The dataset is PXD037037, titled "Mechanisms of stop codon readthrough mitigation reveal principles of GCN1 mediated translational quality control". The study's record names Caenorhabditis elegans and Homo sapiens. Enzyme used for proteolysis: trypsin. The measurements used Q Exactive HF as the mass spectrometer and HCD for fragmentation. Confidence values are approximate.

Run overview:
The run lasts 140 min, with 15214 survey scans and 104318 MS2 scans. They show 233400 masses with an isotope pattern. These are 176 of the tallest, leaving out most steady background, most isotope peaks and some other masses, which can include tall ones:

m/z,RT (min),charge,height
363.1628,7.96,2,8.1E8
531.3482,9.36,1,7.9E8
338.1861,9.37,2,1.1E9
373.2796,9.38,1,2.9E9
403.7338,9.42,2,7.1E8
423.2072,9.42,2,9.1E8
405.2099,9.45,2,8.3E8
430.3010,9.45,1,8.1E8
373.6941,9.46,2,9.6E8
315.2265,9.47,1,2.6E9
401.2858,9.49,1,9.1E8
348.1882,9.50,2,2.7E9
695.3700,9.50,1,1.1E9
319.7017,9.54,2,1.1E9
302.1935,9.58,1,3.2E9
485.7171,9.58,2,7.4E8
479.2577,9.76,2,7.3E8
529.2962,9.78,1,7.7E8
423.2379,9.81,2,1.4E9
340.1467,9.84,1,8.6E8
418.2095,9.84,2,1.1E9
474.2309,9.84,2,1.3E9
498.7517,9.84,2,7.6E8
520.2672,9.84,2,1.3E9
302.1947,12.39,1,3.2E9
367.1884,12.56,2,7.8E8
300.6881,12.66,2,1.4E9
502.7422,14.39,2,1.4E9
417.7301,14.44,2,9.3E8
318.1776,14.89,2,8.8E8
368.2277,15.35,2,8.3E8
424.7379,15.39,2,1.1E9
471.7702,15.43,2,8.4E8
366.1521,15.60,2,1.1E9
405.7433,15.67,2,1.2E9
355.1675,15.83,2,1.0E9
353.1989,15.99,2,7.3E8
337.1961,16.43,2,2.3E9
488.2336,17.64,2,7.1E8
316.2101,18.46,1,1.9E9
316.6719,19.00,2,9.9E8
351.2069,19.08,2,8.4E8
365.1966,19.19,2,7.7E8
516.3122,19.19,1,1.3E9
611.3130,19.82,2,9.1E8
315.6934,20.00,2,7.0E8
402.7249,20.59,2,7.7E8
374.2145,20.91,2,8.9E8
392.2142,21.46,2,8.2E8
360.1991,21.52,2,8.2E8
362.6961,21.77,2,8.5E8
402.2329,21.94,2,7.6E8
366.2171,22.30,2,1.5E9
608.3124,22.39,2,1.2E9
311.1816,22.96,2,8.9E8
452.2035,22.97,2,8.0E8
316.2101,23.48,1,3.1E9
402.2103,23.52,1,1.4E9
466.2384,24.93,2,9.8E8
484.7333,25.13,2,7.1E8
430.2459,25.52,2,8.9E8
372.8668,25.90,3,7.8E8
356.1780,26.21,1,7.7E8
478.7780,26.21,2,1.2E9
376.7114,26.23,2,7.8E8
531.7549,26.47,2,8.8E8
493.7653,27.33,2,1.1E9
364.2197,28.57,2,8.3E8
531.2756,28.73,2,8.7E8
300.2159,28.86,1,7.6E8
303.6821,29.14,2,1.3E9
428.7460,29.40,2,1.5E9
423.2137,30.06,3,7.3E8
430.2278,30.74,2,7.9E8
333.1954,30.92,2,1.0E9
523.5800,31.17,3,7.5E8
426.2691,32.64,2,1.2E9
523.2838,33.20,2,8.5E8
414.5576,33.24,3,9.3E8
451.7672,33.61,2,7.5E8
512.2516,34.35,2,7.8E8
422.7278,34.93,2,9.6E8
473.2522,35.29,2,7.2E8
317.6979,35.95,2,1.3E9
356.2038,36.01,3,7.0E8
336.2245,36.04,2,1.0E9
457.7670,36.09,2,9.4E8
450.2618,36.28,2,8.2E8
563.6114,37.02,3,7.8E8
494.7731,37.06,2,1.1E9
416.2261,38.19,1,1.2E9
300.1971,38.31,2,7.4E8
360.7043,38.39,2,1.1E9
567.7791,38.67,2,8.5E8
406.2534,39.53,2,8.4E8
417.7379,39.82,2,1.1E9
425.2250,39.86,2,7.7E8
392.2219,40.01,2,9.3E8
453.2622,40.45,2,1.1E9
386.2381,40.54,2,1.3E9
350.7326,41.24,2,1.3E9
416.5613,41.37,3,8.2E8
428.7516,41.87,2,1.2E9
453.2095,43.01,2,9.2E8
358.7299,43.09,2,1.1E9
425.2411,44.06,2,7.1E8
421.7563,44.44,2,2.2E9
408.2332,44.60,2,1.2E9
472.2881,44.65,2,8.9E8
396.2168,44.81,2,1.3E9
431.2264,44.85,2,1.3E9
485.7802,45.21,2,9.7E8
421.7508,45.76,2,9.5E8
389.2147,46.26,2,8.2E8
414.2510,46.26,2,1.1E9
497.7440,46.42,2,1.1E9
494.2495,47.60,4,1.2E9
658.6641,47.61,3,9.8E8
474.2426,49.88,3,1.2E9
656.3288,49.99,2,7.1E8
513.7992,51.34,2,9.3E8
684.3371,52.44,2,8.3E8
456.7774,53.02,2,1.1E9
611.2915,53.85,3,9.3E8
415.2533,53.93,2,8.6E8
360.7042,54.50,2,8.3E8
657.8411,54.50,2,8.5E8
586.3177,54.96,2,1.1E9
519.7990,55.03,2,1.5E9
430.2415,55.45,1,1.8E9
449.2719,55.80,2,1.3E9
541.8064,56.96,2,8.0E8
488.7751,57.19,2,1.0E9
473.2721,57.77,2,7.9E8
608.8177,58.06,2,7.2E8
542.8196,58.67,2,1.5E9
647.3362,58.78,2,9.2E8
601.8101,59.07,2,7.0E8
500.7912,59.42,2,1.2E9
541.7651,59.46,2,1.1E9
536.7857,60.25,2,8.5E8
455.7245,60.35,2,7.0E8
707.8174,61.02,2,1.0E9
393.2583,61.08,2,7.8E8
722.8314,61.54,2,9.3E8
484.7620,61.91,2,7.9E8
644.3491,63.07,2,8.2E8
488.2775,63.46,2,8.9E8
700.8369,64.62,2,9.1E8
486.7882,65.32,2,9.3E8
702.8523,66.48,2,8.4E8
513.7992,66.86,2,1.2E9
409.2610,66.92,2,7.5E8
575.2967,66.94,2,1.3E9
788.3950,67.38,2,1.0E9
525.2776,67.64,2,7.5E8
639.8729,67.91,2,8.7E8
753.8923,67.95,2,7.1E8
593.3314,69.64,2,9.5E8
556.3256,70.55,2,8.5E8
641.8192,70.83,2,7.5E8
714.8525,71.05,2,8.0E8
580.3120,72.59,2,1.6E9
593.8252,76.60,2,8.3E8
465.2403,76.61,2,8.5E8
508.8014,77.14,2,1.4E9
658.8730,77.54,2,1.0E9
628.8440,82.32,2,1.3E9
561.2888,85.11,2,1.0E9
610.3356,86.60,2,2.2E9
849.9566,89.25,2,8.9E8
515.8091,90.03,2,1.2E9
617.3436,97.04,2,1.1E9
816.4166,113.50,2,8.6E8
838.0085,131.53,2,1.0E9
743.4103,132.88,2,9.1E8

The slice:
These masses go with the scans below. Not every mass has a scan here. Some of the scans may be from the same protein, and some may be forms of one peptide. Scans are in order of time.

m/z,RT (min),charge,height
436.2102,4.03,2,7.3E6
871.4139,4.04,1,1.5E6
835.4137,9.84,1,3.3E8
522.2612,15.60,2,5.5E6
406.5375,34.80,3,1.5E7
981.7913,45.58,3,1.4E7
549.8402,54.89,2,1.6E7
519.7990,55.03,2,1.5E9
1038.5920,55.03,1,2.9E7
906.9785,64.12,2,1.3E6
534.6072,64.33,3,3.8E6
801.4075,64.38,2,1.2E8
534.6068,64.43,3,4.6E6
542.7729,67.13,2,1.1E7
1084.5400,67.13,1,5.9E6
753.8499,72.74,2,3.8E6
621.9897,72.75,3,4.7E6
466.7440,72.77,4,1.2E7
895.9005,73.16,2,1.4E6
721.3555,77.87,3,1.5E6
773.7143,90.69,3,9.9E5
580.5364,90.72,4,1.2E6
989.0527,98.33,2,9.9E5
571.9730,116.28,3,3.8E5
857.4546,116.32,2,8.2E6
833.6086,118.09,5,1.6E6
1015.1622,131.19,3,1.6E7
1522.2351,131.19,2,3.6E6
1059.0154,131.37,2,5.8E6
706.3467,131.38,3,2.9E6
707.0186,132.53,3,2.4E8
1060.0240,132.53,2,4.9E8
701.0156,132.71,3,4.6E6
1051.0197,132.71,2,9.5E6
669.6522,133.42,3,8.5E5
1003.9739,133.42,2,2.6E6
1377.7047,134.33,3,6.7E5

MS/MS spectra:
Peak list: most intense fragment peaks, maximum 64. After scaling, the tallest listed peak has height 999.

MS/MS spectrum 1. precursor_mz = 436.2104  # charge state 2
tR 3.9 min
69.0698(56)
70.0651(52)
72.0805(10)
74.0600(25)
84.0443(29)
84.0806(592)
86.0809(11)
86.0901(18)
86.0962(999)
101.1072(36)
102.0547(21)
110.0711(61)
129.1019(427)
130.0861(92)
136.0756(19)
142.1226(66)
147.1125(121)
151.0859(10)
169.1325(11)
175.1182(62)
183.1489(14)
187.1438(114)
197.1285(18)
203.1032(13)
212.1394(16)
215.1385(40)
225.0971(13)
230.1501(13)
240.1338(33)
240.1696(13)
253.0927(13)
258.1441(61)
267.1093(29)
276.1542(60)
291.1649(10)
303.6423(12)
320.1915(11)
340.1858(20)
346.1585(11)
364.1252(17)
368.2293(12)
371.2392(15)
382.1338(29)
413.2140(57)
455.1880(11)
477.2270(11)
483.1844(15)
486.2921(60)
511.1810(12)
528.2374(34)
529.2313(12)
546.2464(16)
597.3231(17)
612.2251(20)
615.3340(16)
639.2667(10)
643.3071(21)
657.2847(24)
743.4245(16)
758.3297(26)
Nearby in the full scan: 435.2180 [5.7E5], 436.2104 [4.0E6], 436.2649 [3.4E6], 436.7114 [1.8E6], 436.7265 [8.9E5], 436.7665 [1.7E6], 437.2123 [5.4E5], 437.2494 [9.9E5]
Peptide: ITEDHEK
Assignment confidence: 0.99
From: Ribosome production factor 2 homolog (RPF2, Q9H7B2, Homo sapiens)
Identified fragments:
74.06 immonium T
84.04 immonium E-18
84.08 immonium K-17
86.10 immonium L/I
101.11 immonium K
102.05 immonium E
110.07 immonium H
129.10 y1-18
130.09 y1-17
147.11 y1
187.14 a2
197.13 b2-18
215.14 b2
225.10 DH-28 internal
253.09 DH internal
258.14 y2-18
267.11 HE internal
276.15 y2
364.13 EDH-18 internal
382.13 EDH internal
413.21 y3
483.18 TEDH internal
511.18 EDHE internal
528.24 y4
639.27 y5-18
657.28 y5
758.33 y6

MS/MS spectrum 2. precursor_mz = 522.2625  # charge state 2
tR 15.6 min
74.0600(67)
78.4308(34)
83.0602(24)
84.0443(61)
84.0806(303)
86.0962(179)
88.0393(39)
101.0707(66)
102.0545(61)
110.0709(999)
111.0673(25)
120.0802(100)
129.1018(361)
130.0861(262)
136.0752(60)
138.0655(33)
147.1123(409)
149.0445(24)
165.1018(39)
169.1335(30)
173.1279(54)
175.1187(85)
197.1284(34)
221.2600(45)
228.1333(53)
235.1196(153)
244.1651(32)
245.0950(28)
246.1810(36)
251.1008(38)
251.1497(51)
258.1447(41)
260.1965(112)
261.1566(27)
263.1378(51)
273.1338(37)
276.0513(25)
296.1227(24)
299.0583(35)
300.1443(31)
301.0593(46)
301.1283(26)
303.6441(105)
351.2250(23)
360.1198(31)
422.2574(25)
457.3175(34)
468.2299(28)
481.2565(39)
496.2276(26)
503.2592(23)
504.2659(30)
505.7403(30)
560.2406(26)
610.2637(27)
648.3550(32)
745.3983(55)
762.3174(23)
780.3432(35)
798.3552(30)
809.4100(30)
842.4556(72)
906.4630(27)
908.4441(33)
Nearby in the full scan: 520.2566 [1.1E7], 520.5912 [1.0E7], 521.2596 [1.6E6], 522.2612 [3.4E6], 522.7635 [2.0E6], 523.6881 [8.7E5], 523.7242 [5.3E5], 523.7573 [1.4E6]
Peptide: HPM[Oxidation]DLSTVK
Assignment confidence: 0.99
From: Bromodomain-containing protein 2 (BRD2, P25440, Homo sapiens) (or a close relative)
Identified fragments:
74.06 immonium T
84.08 immonium K-17
86.10 immonium L/I
88.04 immonium D
110.07 immonium H
129.10 y1-18
130.09 y1-17
147.11 y1
235.12 b2
245.10 PM[Oxidation] internal
246.18 y2
560.24 PM[Oxidation]DLS internal
610.26 b5
780.34 b7-18
798.36 b7
809.41 y7
906.46 y8

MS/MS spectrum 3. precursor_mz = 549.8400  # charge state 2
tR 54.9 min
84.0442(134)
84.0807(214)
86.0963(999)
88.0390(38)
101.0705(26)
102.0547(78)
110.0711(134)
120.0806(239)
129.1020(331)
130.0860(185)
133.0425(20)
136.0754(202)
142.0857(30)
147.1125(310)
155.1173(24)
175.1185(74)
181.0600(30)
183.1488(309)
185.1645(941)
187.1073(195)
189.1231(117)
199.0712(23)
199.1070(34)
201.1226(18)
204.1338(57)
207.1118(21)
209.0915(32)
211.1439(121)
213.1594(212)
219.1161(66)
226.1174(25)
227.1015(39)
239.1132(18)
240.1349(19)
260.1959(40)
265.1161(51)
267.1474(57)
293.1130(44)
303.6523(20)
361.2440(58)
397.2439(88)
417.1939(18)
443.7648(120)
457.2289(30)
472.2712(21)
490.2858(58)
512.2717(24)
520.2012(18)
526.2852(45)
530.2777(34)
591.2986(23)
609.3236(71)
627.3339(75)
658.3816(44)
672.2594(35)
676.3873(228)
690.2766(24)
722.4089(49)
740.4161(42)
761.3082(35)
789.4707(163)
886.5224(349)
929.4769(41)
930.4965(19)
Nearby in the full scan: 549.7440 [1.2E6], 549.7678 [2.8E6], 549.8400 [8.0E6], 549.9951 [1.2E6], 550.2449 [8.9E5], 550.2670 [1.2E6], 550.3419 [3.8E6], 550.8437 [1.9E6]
Peptide: LVPLK[Carboxymethyl]ETIK
Assignment confidence: 0.75
From: ATP synthase F(1) complex subunit beta, mitochondrial (ATP5F1B, P06576, Homo sapiens), if the peptide is right
Identified fragments:
84.04 immonium E-18
84.08 immonium K-17
86.10 immonium L/I
102.05 immonium E
129.10 y1-18
130.09 y1-17
147.11 y1
183.15 PL-28 internal
185.16 a2
211.14 PL internal
213.16 b2
260.20 y2
361.24 y3
397.24 PLK[Carboxymethyl] internal
417.19 K[Carboxymethyl]ET internal
443.76 y7(2+)
472.27 y4-18
490.29 y4
526.29 PLK[Carboxymethyl]E internal
530.28 LK[Carboxymethyl]ET internal
627.33 PLK[Carboxymethyl]ET internal
658.38 y5-18
676.39 y5
740.42 PLK[Carboxymethyl]ETI internal
789.47 y6
886.52 y7

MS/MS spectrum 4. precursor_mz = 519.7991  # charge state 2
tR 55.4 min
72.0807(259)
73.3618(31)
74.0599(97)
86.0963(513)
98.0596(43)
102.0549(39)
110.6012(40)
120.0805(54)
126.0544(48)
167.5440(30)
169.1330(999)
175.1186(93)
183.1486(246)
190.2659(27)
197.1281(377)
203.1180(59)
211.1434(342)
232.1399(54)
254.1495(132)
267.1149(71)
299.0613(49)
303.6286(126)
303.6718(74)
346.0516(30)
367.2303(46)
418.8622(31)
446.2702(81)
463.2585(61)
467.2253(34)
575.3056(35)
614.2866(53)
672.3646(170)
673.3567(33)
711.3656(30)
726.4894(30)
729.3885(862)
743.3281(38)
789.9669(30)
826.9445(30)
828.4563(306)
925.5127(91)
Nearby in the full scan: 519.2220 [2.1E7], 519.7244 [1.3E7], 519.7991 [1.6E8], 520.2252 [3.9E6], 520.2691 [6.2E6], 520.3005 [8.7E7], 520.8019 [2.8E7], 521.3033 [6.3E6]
Peptide: IPVGPETLGR
Assignment confidence: 0.99
From: ATP synthase F(1) complex subunit beta, mitochondrial (ATP5F1B, P06576, Homo sapiens) (or a close relative)
Identified fragments:
72.08 immonium V
74.06 immonium T
86.10 immonium L/I
102.05 immonium E
169.13 PV-28 internal
175.12 y1
183.15 a2
197.13 PV internal
211.14 b2
232.14 y2
254.15 PVG internal
367.23 b4
446.27 y4
463.26 y9(2+)
672.36 y6
729.39 y7
828.46 y8
925.51 y9

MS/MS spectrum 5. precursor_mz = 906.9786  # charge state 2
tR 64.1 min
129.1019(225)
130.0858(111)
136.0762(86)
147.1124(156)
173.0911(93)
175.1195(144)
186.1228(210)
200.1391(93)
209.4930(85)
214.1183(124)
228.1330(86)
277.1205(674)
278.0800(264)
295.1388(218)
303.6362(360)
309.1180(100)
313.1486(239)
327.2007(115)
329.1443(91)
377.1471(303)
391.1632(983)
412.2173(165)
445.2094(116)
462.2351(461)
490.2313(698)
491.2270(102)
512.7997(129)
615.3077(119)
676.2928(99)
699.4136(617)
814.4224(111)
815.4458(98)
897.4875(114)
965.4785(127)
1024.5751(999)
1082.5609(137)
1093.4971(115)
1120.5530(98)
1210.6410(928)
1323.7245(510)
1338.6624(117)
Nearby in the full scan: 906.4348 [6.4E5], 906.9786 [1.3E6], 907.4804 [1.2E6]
Peptide: IM[Dioxidation]NVIGEPIDERGPIK
Assignment confidence: 0.40
From: ATP synthase F(1) complex subunit beta, mitochondrial (ATP5F1B, P06576, Homo sapiens), if the peptide is right
Identified fragments:
129.10 y1-18
130.09 y1-17
147.11 y1
186.12 NV-28 internal
214.12 NV internal
277.12 b2
278.08 M[Dioxidation]N internal
327.20 NVI internal
377.15 M[Dioxidation]NV internal
391.16 b3
462.24 a4
490.23 b4
699.41 y6
1024.58 y9
1210.64 y11
1323.72 y12

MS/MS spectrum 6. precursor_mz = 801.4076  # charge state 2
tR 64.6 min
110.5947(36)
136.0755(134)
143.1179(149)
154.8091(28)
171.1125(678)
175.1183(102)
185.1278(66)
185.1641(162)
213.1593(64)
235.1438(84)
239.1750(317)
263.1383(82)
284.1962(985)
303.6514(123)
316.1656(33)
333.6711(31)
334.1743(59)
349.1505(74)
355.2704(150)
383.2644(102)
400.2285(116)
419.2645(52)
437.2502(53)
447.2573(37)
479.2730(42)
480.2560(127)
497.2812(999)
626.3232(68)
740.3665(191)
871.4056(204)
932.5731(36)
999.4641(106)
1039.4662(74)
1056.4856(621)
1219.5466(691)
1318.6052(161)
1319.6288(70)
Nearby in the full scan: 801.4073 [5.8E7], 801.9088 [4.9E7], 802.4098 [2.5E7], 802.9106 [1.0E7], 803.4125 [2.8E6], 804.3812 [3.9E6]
Peptide: VALVYGQMNEPPGAR
Assignment confidence: 0.99
From: ATP synthase F(1) complex subunit beta, mitochondrial (ATP5F1B, P06576, Homo sapiens)
Identified fragments:
136.08 immonium Y
143.12 a2
171.11 b2
175.12 y1
185.13 AL internal
185.16 LV-28 internal
213.16 LV internal
235.14 VY-28 internal
263.14 VY internal
284.20 b3
349.15 YGQ internal
355.27 a4
383.26 b4
400.23 y4
447.26 ALVY internal
480.26 y5-17
497.28 y5
626.32 y6
740.37 y7
871.41 y8
999.46 y9
1039.47 y10-17
1056.49 y10
1219.55 y11
1318.61 y12

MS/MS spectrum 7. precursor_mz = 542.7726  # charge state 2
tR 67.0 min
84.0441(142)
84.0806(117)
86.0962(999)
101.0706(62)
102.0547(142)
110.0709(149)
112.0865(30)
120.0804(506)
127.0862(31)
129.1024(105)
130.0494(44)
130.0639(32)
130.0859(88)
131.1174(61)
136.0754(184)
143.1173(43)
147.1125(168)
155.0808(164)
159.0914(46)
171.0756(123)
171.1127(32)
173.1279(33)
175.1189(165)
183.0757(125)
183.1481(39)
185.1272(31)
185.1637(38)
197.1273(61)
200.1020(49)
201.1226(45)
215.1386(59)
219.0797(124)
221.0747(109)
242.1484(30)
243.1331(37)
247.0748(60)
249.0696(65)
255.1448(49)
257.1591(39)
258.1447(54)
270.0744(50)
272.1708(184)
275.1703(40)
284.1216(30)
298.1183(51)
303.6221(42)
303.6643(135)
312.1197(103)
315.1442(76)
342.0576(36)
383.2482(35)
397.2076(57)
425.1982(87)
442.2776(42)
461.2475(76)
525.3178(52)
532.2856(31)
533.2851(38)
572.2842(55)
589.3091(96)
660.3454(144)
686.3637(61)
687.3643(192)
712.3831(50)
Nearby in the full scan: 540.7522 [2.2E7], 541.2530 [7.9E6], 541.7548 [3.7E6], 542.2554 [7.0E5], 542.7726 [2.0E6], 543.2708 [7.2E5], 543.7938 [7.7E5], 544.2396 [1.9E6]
Peptide: [Gln->pyro-Glu]-QAELAQWQK
Assignment confidence: 0.99
From: Cytochrome c oxidase assembly factor 3 homolog, mitochondrial (COA3, Q9Y2R0, Homo sapiens)
Identified fragments:
84.04 a1
84.08 immonium K-17
86.10 immonium L/I
101.07 immonium Q
102.05 immonium E
129.10 y1-18
130.09 y1-17
147.11 y1
155.08 a2
159.09 immonium W
183.08 b2
257.16 y2-18
258.14 y2-17
275.17 y2
284.12 a3
312.12 b3
397.21 a4
425.20 b4
461.25 y3
572.28 y4-17
589.31 y4
660.35 y5

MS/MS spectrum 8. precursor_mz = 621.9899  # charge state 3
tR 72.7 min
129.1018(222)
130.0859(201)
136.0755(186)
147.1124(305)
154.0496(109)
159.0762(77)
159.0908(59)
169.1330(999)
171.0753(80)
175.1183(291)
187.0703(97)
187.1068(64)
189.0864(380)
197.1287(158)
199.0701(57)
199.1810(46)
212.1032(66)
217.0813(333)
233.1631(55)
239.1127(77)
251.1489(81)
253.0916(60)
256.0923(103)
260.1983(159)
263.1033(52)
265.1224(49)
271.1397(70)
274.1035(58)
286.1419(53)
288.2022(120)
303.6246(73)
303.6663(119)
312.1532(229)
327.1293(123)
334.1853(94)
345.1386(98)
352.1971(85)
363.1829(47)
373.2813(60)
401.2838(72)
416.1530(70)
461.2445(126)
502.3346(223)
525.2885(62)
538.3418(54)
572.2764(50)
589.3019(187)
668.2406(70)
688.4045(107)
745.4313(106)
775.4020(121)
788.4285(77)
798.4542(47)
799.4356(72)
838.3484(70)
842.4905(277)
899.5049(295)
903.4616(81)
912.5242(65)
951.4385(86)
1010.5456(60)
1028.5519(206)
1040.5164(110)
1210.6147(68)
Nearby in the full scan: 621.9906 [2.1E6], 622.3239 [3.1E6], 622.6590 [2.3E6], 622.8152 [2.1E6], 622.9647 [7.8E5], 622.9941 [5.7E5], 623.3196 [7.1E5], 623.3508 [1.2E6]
Peptide: PVDASALGLHDYHDIIK
Assignment confidence: 0.99
From: Bromodomain-containing protein 2 (BRD2, P25440, Homo sapiens)
Identified fragments:
129.10 y1-18
130.09 y1-17
136.08 immonium Y
147.11 y1
169.13 a2
197.13 b2
256.09 DAS-18 internal
260.20 y2
274.10 DAS internal
286.14 VDA internal
312.15 b3
345.14 DASA internal
373.28 y3
788.43 y6
903.46 y7
1040.52 y8
1210.61 y10

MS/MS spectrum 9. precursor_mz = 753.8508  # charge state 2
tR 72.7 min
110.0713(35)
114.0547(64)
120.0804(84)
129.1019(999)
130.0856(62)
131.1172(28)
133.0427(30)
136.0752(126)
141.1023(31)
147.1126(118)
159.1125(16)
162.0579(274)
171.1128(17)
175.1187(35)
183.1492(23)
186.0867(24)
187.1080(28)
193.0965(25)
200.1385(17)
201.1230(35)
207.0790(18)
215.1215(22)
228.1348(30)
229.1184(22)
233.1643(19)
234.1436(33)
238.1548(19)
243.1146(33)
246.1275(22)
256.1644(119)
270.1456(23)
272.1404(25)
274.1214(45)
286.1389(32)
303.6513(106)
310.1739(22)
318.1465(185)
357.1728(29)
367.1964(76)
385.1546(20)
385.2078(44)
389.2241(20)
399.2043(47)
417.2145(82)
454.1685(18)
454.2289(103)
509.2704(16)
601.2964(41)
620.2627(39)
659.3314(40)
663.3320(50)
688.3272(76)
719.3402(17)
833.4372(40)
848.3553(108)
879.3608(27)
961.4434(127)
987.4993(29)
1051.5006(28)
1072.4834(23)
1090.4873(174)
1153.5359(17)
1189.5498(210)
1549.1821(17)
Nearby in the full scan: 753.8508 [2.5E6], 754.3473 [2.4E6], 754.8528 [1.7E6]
Peptide: [Acetyl]-M[Oxidation]KVELC[Carbamidomethyl]SFSGYK
Assignment confidence: 0.98
From: Large ribosomal subunit protein eL24 (RPL24, P83731, Homo sapiens)
Identified fragments:
120.08 immonium F
129.10 y1-18
130.09 y1-17
133.04 immonium C(cam)
136.08 immonium Y
147.11 y1
162.06 a1
201.12 VE-28 internal
229.12 VE internal
246.13 LC[Carbamidomethyl]-28 internal
274.12 LC[Carbamidomethyl] internal
310.17 y2
318.15 b2
367.20 y3
389.22 a3
399.20 b3-18
417.21 b3
454.23 y4
601.30 y5
659.33 b5
688.33 y6
848.36 y7
961.44 y8
1072.48 y9-18
1090.49 y9
1189.55 y10

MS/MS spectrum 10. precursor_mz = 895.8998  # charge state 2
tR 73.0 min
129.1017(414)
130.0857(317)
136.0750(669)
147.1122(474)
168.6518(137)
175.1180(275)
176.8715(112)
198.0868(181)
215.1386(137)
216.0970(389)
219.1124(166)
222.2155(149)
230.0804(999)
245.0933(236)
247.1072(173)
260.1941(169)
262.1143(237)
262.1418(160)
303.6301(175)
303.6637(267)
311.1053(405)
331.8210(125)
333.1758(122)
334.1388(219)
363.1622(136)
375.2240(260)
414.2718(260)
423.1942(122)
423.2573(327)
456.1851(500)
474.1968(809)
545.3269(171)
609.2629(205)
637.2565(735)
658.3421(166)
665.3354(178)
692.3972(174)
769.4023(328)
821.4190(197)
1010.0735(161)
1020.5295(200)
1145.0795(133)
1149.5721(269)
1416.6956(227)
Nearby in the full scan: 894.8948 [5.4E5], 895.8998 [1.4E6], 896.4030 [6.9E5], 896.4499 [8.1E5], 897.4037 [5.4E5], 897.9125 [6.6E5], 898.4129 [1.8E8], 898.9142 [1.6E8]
Peptide: YM[Oxidation]SPM[Oxidation]EAQEFGILDK
Assignment confidence: 0.99
From: ATP-dependent Clp protease proteolytic subunit, mitochondrial (CLPP, Q16740, Homo sapiens)
Identified fragments:
129.10 y1-18
130.09 y1-17
136.08 immonium Y
147.11 y1
247.11 b2-64
262.14 y2
311.11 b2
334.14 b3-64
375.22 y3
545.33 y5
692.40 y6
1020.53 y9
1149.57 y10
1416.70 y13-64

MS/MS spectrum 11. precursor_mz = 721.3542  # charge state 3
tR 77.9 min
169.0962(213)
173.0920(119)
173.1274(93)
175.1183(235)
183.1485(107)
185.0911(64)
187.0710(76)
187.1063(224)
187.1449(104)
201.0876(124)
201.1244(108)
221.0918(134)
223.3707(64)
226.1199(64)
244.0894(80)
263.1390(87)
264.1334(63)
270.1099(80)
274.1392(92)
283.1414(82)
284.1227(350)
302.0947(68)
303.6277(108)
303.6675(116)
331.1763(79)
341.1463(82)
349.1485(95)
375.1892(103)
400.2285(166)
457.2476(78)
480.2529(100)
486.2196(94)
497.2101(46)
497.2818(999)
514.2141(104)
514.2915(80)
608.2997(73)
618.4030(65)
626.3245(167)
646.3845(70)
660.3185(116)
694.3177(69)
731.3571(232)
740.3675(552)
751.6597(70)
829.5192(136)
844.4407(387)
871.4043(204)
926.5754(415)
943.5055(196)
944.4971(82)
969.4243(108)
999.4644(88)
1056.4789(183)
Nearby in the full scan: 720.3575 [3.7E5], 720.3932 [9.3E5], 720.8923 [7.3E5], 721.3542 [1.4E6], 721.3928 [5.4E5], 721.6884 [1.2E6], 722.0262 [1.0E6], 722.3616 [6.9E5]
Against scan 6, this peptide measures about 560.24 Da heavier. Shared peaks include that scan's y1, y4, y5, y6, y7, y8, y9 and y10. Moved by the same mass: scan 6's b2 to 731.36 (b7 here), b3 to 844.44 (b8 here), b4 to 943.51 (b9 here).
Peptide: DATSK[Carboxymethyl]VALVYGQMNEPPGAR
Assignment confidence: 0.70
From: ATP synthase F(1) complex subunit beta, mitochondrial (ATP5F1B, P06576, Homo sapiens), if the peptide is right
Identified fragments:
173.09 AT internal
175.12 y1
187.07 b2
221.09 YG internal
226.12 PGA internal
263.14 VY internal
270.11 b3-18
274.14 SK[Carboxymethyl] internal
341.15 NEP internal
349.15 YGQ internal
375.19 TSK[Carboxymethyl] internal
400.23 y4
480.25 y5-17
497.28 y5
626.32 y6
660.32 b6
731.36 b7
740.37 y7
844.44 b8
871.40 y8
943.51 b9
999.46 y9
1056.48 y10

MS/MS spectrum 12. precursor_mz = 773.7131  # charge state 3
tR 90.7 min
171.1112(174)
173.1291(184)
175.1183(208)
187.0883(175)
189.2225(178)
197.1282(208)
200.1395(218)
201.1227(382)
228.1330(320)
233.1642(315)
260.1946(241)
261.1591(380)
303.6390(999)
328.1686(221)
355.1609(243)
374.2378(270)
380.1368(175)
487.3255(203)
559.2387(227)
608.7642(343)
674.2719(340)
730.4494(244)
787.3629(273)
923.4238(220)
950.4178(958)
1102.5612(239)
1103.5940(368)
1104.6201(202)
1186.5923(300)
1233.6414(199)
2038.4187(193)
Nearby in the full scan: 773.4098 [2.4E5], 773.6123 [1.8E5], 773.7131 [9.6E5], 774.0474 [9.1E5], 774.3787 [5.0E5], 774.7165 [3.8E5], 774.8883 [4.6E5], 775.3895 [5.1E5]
Peptide: TREGN[Deamidated]DLYHEMIESGVINLK
Assignment confidence: 0.85
From: ATP synthase F(1) complex subunit beta, mitochondrial (ATP5F1B, P06576, Homo sapiens)
Identified fragments:
260.19 y2
374.24 y3
487.33 y4
559.24 b5
608.76 b10(2+)
674.27 b6
730.45 y7
787.36 b7
950.42 b8
1103.59 y10

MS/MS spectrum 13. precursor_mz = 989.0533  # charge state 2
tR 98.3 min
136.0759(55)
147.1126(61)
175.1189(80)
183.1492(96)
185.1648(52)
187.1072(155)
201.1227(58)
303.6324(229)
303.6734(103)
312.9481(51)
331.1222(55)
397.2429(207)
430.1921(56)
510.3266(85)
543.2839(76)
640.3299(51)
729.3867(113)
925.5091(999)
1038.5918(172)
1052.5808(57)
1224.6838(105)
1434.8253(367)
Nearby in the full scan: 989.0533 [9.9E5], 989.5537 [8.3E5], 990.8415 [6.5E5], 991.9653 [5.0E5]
Peptide: VLDSGAPIK[Carboxymethyl]IPVGPETLGR
Assignment confidence: 0.40
From: ATP synthase F(1) complex subunit beta, mitochondrial (ATP5F1B, P06576, Homo sapiens), if the peptide is right
Identified fragments:
175.12 y1
185.16 a2
331.12 DSGA internal
397.24 PIK[Carboxymethyl] internal
510.33 PIK[Carboxymethyl]I internal
543.28 b6
640.33 b7
729.39 y7
925.51 y9
1038.59 y10
1224.68 y11
1434.83 y13

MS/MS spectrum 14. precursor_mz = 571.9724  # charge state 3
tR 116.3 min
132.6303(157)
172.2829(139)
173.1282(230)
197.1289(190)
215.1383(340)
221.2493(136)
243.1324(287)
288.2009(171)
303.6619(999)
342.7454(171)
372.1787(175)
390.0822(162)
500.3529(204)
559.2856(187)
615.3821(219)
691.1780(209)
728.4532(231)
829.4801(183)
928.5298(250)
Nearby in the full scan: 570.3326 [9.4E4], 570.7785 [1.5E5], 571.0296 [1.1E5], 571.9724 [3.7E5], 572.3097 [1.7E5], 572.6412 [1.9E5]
Peptide: IELEEMGPSLDLVLR
Assignment confidence: 0.90
From: Ribosome production factor 2 homolog (RPF2, Q9H7B2, Homo sapiens)
Identified fragments:
215.14 a2
243.13 b2
288.20 y2
500.35 y4
615.38 y5

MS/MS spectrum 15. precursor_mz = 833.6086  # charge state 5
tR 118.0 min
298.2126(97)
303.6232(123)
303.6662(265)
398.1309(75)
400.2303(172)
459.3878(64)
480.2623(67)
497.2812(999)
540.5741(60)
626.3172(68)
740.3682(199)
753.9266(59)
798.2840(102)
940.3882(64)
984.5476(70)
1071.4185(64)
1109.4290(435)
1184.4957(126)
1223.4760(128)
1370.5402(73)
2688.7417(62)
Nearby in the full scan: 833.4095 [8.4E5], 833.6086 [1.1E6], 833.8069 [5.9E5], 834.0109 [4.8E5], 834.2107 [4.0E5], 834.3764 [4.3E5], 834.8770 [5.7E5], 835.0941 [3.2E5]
Peptide: EGNDLYHEMIESGVINLKDATSKVALVYGQM[Oxidation]NEPPGAR as its M+2 isotope
Assignment confidence: 0.55
From: ATP synthase F(1) complex subunit beta, mitochondrial (ATP5F1B, P06576, Homo sapiens), if the peptide is right
Identified fragments:
398.13 b4-18
400.23 y4
480.26 y5-17
497.28 y5
626.32 y6
740.37 y7
940.39 b8-18
1071.42 b9-18
1184.50 b10-18

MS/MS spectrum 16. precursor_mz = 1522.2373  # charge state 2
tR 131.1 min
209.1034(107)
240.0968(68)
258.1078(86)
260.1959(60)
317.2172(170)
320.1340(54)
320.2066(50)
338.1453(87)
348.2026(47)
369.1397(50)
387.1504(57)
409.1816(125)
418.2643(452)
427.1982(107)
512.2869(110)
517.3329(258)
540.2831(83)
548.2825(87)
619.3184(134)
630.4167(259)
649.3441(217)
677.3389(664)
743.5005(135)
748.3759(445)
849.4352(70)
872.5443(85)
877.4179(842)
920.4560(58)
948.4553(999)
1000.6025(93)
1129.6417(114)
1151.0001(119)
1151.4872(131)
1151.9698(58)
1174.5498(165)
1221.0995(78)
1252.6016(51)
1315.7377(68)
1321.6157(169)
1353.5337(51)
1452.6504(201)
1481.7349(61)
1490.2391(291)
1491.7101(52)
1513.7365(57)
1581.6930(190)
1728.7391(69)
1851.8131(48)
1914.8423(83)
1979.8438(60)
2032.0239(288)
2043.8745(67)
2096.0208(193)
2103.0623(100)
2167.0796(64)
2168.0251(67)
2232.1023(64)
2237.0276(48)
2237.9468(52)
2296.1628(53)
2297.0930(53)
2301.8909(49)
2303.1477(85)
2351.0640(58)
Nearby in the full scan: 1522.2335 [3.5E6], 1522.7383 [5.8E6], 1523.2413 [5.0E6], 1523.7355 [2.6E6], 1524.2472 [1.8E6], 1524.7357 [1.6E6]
Peptide: [Gln->pyro-Glu]-QFAPIHAEAPEFMEM[Oxidation]SVEQEILVTGIK
Assignment confidence: 0.98
From: ATP synthase F(1) complex subunit beta, mitochondrial (ATP5F1B, P06576, Homo sapiens)
Identified fragments:
209.10 HA internal
240.10 EQ-18 internal
258.11 EQ internal
260.20 y2
317.22 y3
320.13 HAE-18 internal
338.15 HAE internal
348.20 PIH internal
369.14 EQE-18 internal
387.15 EQE internal
409.18 b4-18
418.26 y4
427.20 b4
512.29 a5
517.33 y5
540.28 b5
548.28 PIHAE internal
619.32 PIHAEA internal
630.42 y6
649.34 a6
677.34 b6
743.50 y7
748.38 b7
872.54 y8
877.42 b8
920.46 a9
948.46 b9
1000.60 y9
1129.64 y10
1151.00 b20(2+)
1174.55 b11
1252.60 y22(2+)
1315.74 y12
1321.62 b12
1452.65 b13
1490.24 precursor-64(2+)
1513.74 precursor-17(2+)
1581.69 b14
1728.74 b15
1914.84 b17
2032.02 y18-64
2043.87 b18
2096.02 y18
2103.06 y19-64
2232.10 y20-64
2303.15 y21-64

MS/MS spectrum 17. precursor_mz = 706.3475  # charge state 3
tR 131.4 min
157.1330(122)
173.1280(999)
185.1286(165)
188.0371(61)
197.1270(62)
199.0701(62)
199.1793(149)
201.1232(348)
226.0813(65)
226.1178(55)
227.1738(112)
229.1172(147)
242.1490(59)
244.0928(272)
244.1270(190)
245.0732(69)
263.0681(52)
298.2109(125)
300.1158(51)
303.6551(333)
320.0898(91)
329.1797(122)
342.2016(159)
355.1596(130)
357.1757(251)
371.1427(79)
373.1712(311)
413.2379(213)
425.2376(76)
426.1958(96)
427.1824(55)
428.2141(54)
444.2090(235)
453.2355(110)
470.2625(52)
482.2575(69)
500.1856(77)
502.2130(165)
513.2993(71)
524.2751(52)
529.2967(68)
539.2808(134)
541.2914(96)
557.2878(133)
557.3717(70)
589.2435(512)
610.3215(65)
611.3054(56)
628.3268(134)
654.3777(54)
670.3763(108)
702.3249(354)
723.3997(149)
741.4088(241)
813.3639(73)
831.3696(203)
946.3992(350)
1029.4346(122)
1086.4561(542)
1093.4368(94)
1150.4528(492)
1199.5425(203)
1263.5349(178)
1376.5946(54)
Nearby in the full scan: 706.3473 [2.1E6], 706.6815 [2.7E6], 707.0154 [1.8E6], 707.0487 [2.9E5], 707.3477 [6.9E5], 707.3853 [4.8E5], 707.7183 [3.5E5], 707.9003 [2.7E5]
Peptide: SLQDIIAILGM[Oxidation]DELSEED[Dehydrated]K
Assignment confidence: 0.90
From: ATP synthase F(1) complex subunit beta, mitochondrial (ATP5F1B, P06576, Homo sapiens) (or a close relative)
Identified fragments:
157.13 IA-28 internal
173.13 a2
185.13 IA internal
199.18 II-28 internal
201.12 b2
226.12 y2-18
227.17 II internal
229.12 DI internal
242.15 LQ internal
244.09 QD internal
244.13 y2
263.07 M[Oxidation]D internal
298.21 IIA internal
320.09 GM[Oxidation]D internal
329.18 b3
342.20 DII internal
355.16 y3-18
357.18 LQD internal
373.17 y3
413.24 DIIA internal
426.20 b4-18
427.18 b4-17
444.21 b4
470.26 LQDI internal
502.21 y4
529.30 a5
539.28 b5-18
557.29 b5
589.24 y5
670.38 b6
702.32 y6
723.40 b7-18
741.41 b7
813.36 y7-18
831.37 y7
946.40 y8
1029.43 y9-64
1086.46 y10-64
1093.44 y9
1150.45 y10
1199.54 y11-64
1263.53 y11

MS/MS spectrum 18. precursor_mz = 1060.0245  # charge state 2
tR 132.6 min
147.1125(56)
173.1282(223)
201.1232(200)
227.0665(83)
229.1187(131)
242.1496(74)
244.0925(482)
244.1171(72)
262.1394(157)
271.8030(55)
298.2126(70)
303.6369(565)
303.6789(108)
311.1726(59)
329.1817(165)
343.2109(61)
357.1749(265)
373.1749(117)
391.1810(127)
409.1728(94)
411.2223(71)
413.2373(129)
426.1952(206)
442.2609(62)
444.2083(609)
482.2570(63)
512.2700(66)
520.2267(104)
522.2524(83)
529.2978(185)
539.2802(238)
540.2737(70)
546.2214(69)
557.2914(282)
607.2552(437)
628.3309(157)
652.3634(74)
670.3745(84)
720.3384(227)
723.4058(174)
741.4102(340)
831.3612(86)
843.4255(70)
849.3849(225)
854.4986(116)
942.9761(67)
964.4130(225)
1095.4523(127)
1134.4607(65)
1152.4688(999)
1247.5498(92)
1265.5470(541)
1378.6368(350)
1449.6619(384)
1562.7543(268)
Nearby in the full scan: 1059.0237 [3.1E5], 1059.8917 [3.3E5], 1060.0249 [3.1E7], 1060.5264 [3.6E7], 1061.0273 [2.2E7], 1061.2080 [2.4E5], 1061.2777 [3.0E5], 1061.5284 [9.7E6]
Compared with scan 17, this peptide measures about 2.01 Da heavier. The peaks in common include that scan's b2, b3, b4, b5, b6 and b7. Shifted by that mass: that scan's y9 to 1095.45, y10 to 1152.47, y11 to 1265.55.
Peptide: SLQDIIAILGMDELSEEDK
Assignment confidence: 0.99
From: ATP synthase F(1) complex subunit beta, mitochondrial (ATP5F1B, P06576, Homo sapiens) (or a close relative)
Identified fragments:
147.11 y1
173.13 a2
201.12 b2
229.12 DI internal
242.15 LQ internal
244.09 QD internal
262.14 y2
298.21 IIA internal
311.17 b3-18
329.18 b3
357.17 LQD internal
373.17 y3-18
391.18 y3
413.24 DIIA internal
426.20 b4-18
444.21 b4
520.23 y4
529.30 a5
539.28 b5-18
557.29 b5
607.26 y5
652.36 b6-18
670.37 b6
720.34 y6
723.41 b7-18
741.41 b7
831.36 y7-18
849.38 y7
854.50 b8
964.41 y8
1095.45 y9
1134.46 y10-18
1152.47 y10
1247.55 y11-18
1265.55 y11
1378.64 y12
1449.66 y13
1562.75 y14

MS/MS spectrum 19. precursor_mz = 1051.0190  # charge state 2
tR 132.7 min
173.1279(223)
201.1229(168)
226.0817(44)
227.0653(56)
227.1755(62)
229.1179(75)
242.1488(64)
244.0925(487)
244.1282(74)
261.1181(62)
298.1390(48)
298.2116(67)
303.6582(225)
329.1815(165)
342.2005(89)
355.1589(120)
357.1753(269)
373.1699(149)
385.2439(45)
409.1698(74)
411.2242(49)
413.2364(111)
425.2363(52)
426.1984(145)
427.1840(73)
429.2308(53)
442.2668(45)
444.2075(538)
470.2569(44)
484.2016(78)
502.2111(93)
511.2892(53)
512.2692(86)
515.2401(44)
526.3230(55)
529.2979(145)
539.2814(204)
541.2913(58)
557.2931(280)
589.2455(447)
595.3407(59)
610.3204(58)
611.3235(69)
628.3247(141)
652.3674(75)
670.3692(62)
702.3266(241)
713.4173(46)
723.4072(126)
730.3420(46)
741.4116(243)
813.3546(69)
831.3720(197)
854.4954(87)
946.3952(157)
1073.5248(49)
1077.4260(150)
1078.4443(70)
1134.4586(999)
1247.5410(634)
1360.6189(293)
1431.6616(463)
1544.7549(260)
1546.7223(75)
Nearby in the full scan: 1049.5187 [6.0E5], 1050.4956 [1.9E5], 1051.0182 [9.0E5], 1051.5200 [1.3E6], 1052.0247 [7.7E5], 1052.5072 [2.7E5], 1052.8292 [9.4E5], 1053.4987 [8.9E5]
Relative to scan 17, this peptide measures about 16.00 Da lighter. The peaks in common include that scan's b7, y2, y3, y4, y5, y6, y7 and y8. Shifted by that mass: that scan's y9 to 1077.43, y10 to 1134.46, y11 to 1247.54.
Peptide: SLQDIIAILGMDELSEED[Dehydrated]K
Assignment confidence: 0.85
From: ATP synthase F(1) complex subunit beta, mitochondrial (ATP5F1B, P06576, Homo sapiens) (or a close relative)
Identified fragments:
173.13 a2
201.12 b2
227.07 ED[Dehydrated] internal
227.18 II internal
229.12 DI internal
242.15 LQ internal
244.09 QD internal
244.13 y2
298.21 IIA internal
329.18 b3
342.20 DII internal
355.16 y3-18
357.18 LQD internal
373.17 y3
413.24 DIIA internal
426.20 b4-18
427.18 b4-17
444.21 b4
470.26 LQDI internal
484.20 y4-18
502.21 y4
529.30 a5
539.28 b5-18
557.29 b5
589.25 y5
652.37 b6-18
670.37 b6
702.33 y6
713.42 a7
723.41 b7-18
741.41 b7
813.35 y7-18
831.37 y7
854.50 b8
946.40 y8
1077.43 y9
1134.46 y10
1247.54 y11
1360.62 y12
1431.66 y13
1544.75 y14

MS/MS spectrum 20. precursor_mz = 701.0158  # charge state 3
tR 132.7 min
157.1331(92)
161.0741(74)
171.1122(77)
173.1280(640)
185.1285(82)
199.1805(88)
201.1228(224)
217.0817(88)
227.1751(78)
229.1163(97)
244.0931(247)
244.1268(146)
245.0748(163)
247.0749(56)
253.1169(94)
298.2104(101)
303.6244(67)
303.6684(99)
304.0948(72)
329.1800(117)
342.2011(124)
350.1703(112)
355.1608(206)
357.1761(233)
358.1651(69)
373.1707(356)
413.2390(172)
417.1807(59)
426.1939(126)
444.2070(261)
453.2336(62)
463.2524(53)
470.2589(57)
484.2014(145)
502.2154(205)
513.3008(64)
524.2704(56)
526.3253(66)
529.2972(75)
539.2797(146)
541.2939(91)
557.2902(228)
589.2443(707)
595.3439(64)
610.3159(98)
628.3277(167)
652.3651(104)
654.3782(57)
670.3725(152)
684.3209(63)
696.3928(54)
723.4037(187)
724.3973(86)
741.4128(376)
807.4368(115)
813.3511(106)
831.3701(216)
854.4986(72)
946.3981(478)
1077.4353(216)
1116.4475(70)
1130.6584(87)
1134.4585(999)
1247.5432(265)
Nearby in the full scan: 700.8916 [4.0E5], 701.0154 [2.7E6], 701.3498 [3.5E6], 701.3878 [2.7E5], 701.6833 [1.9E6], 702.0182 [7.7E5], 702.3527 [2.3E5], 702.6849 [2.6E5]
Same neutral mass as scan 19, in a different charge state and at about the same time. Recurring here: that scan's y3, y4, y5, y7, y8, y9, y10 and y11.
Peptide: SLQDIIAILGMDELSEED[Dehydrated]K
Assignment confidence: 0.90
From: ATP synthase F(1) complex subunit beta, mitochondrial (ATP5F1B, P06576, Homo sapiens) (or a close relative)
Identified fragments:
157.13 IA-28 internal
171.11 LG internal
173.13 a2
185.13 IA internal
199.18 II-28 internal
201.12 b2
217.08 SE internal
227.18 II internal
229.12 DI internal
244.09 QD internal
244.13 y2
245.07 DE internal
247.07 MD internal
298.21 IIA internal
304.09 GMD internal
329.18 b3
342.20 DII internal
355.16 y3-18
357.18 LQD internal
373.17 y3
413.24 DIIA internal
417.18 LGMD internal
426.19 b4-18
444.21 b4
470.26 LQDI internal
484.20 y4-18
502.22 y4
529.30 a5
539.28 b5-18
557.29 b5
589.24 y5
652.37 b6-18
670.37 b6
684.32 y6-18
723.40 b7-18
741.41 b7
831.37 y7
854.50 b8
946.40 y8
1077.44 y9
1116.45 y10-18
1134.46 y10
1247.54 y11

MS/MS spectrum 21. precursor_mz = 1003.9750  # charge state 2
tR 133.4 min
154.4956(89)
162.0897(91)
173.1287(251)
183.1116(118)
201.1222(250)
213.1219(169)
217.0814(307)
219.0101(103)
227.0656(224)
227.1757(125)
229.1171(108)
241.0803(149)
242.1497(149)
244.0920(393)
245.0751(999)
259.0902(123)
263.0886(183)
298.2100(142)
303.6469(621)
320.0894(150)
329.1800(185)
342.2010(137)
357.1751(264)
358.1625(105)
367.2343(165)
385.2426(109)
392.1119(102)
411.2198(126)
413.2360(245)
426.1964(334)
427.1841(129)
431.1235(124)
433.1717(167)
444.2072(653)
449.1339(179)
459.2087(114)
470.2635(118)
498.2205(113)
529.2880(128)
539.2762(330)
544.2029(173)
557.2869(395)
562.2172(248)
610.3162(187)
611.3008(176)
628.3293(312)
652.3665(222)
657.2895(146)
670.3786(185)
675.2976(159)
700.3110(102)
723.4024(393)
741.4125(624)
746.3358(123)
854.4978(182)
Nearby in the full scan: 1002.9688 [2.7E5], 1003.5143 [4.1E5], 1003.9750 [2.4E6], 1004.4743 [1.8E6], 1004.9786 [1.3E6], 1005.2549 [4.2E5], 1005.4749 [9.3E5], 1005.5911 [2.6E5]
Relative to scan 17, the neutral mass is about 110.09 Da lighter. Shared peaks include scan 17's b2, b3, b4, b5, b6 and b7. Moved by the same mass: scan 17's y3 to 263.09 (y2 here).
Peptide: SLQDIIAILGM[Oxidation]DELSEED
Assignment confidence: 0.90
From: ATP synthase F(1) complex subunit beta, mitochondrial (ATP5F1B, P06576, Homo sapiens) (or a close relative)
Identified fragments:
173.13 a2
183.11 b2-18
201.12 b2
217.08 SE internal
227.18 II internal
229.12 DI internal
241.08 EE-18 internal
242.15 LQ internal
244.09 QD internal
245.08 y2-18
259.09 EE internal
263.09 y2
298.21 IIA internal
320.09 GM[Oxidation]D internal
329.18 b3
342.20 DII internal
357.18 LQD internal
358.16 DEL internal
392.11 M[Oxidation]DE internal
413.24 DIIA internal
426.20 b4-18
427.18 b4-17
433.17 LGM[Oxidation]D internal
444.21 b4
449.13 GM[Oxidation]DE internal
459.21 ELSE internal
539.28 b5-18
557.29 b5
652.37 b6-18
670.38 b6
723.40 b7-18
741.41 b7
854.50 b8

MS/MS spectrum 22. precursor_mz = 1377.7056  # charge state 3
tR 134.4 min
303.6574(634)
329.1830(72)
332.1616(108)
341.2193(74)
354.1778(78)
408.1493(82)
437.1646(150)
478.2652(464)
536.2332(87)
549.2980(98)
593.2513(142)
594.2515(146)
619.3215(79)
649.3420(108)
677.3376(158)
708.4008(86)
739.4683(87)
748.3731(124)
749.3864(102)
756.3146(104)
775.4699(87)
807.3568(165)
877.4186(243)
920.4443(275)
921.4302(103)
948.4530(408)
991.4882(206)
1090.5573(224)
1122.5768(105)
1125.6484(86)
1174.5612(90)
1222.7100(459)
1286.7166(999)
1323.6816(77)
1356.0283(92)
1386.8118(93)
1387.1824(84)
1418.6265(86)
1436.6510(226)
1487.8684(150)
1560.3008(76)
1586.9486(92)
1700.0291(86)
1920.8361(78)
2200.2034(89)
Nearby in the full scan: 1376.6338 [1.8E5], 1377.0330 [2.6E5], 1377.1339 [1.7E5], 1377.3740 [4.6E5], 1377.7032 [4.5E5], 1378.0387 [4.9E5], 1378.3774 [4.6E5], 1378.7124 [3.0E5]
Peptide: Q[Deamidated]FAPIHAEAPEFM[Oxidation]EMSVEQEILVTGIKVVDLLAPYAK
Assignment confidence: 0.25
Not ruled out: QFAPIHAEAPEFM[Oxidation]EMSVEQEILVTGIKVVDLLAPYAK as its M+1 isotope 0.15; QFAPIHAEAPEFMEM[Oxidation]SVEQEILVTGIKVVDLLAPYAK as its M+1 isotope 0.15
From: ATP synthase F(1) complex subunit beta, mitochondrial (ATP5F1B, P06576, Homo sapiens), if the peptide is right
Identified fragments under the best match:
332.16 APY internal
478.27 y4
549.30 y5
619.32 PIHAEA internal
677.34 b6-18
748.37 b7-18
775.47 y7
877.42 b8-18
948.45 b9-18
1174.56 b11-18
1386.81 y13
1487.87 y14
1586.95 y15
1700.03 y16

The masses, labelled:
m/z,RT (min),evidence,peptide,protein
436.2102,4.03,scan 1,ITEDHEK,RPF2
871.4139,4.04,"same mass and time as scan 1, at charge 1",ITEDHEK,RPF2
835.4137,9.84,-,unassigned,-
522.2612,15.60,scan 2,HPM[Oxidation]DLSTVK,BRD2 (or a close relative)
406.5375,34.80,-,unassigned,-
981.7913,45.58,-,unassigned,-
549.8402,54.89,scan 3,LVPLK[Carboxymethyl]ETIK (uncertain),"ATP5F1B, if the peptide is right"
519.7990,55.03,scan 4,IPVGPETLGR,ATP5F1B (or a close relative)
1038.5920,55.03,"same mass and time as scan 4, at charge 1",IPVGPETLGR,ATP5F1B (or a close relative)
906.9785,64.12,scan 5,IM[Dioxidation]NVIGEPIDERGPIK (only a guess),"ATP5F1B, if the peptide is right"
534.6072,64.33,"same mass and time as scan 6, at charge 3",VALVYGQMNEPPGAR,ATP5F1B
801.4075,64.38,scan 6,VALVYGQMNEPPGAR,ATP5F1B
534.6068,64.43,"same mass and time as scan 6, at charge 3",VALVYGQMNEPPGAR,ATP5F1B
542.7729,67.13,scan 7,[Gln->pyro-Glu]-QAELAQWQK,COA3
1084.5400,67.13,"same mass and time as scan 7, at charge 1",[Gln->pyro-Glu]-QAELAQWQK,COA3
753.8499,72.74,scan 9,[Acetyl]-M[Oxidation]KVELC[Carbamidomethyl]SFSGYK,RPL24
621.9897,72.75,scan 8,PVDASALGLHDYHDIIK,BRD2
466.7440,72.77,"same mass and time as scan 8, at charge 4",PVDASALGLHDYHDIIK,BRD2
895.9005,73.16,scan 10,YM[Oxidation]SPM[Oxidation]EAQEFGILDK,CLPP
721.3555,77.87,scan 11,DATSK[Carboxymethyl]VALVYGQMNEPPGAR (uncertain),"ATP5F1B, if the peptide is right"
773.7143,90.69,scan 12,TREGN[Deamidated]DLYHEMIESGVINLK,ATP5F1B
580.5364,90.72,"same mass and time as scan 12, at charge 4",TREGN[Deamidated]DLYHEMIESGVINLK,ATP5F1B
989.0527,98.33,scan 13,VLDSGAPIK[Carboxymethyl]IPVGPETLGR (only a guess),"ATP5F1B, if the peptide is right"
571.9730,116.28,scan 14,IELEEMGPSLDLVLR,RPF2
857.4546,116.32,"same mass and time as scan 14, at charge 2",IELEEMGPSLDLVLR,RPF2
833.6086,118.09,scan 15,EGNDLYHEMIESGVINLKDATSKVALVYGQM[Oxidation]NEPPGAR as its M+2 isotope (uncertain),"ATP5F1B, if the peptide is right"
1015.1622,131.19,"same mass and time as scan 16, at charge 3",[Gln->pyro-Glu]-QFAPIHAEAPEFMEM[Oxidation]SVEQEILVTGIK,ATP5F1B
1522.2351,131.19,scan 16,[Gln->pyro-Glu]-QFAPIHAEAPEFMEM[Oxidation]SVEQEILVTGIK,ATP5F1B
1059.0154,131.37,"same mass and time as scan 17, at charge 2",SLQDIIAILGM[Oxidation]DELSEED[Dehydrated]K,ATP5F1B (or a close relative)
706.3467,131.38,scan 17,SLQDIIAILGM[Oxidation]DELSEED[Dehydrated]K,ATP5F1B (or a close relative)
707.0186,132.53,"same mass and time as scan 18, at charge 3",SLQDIIAILGMDELSEEDK,ATP5F1B (or a close relative)
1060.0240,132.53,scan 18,SLQDIIAILGMDELSEEDK,ATP5F1B (or a close relative)
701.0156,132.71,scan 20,SLQDIIAILGMDELSEED[Dehydrated]K,ATP5F1B (or a close relative)
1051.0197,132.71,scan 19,SLQDIIAILGMDELSEED[Dehydrated]K,ATP5F1B (or a close relative)
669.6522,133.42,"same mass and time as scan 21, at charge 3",SLQDIIAILGM[Oxidation]DELSEED,ATP5F1B (or a close relative)
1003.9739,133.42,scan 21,SLQDIIAILGM[Oxidation]DELSEED,ATP5F1B (or a close relative)
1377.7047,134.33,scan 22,Q[Deamidated]FAPIHAEAPEFM[Oxidation]EMSVEQEILVTGIKVVDLLAPYAK (only a guess),"ATP5F1B, if the peptide is right"

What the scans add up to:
- Scans 1 and 14: 2 peptides of Ribosome production factor 2 homolog (RPF2, Q9H7B2, Homo sapiens). These scans cover residues 212-226 and 292-298 of its 306 residues.
- Scans 2 and 8: 2 peptides of Bromodomain-containing protein 2 (BRD2, P25440, Homo sapiens). These scans cover residues 375-400 of its 801 residues. 1 of the peptides could also come from a close relative.
- Scans 4, 6, 12, 16, 17, 18, 19, 20 and 21: 6 peptides of ATP synthase F(1) complex subunit beta, mitochondrial (ATP5F1B, P06576, Homo sapiens). These scans cover residues 134-143, 162-188, 240-259, 265-279 and 433-451 of its 529 residues. 3 of the peptides could also come from a close relative. Scans 3, 5, 11, 13, 15 and 22 may belong here too.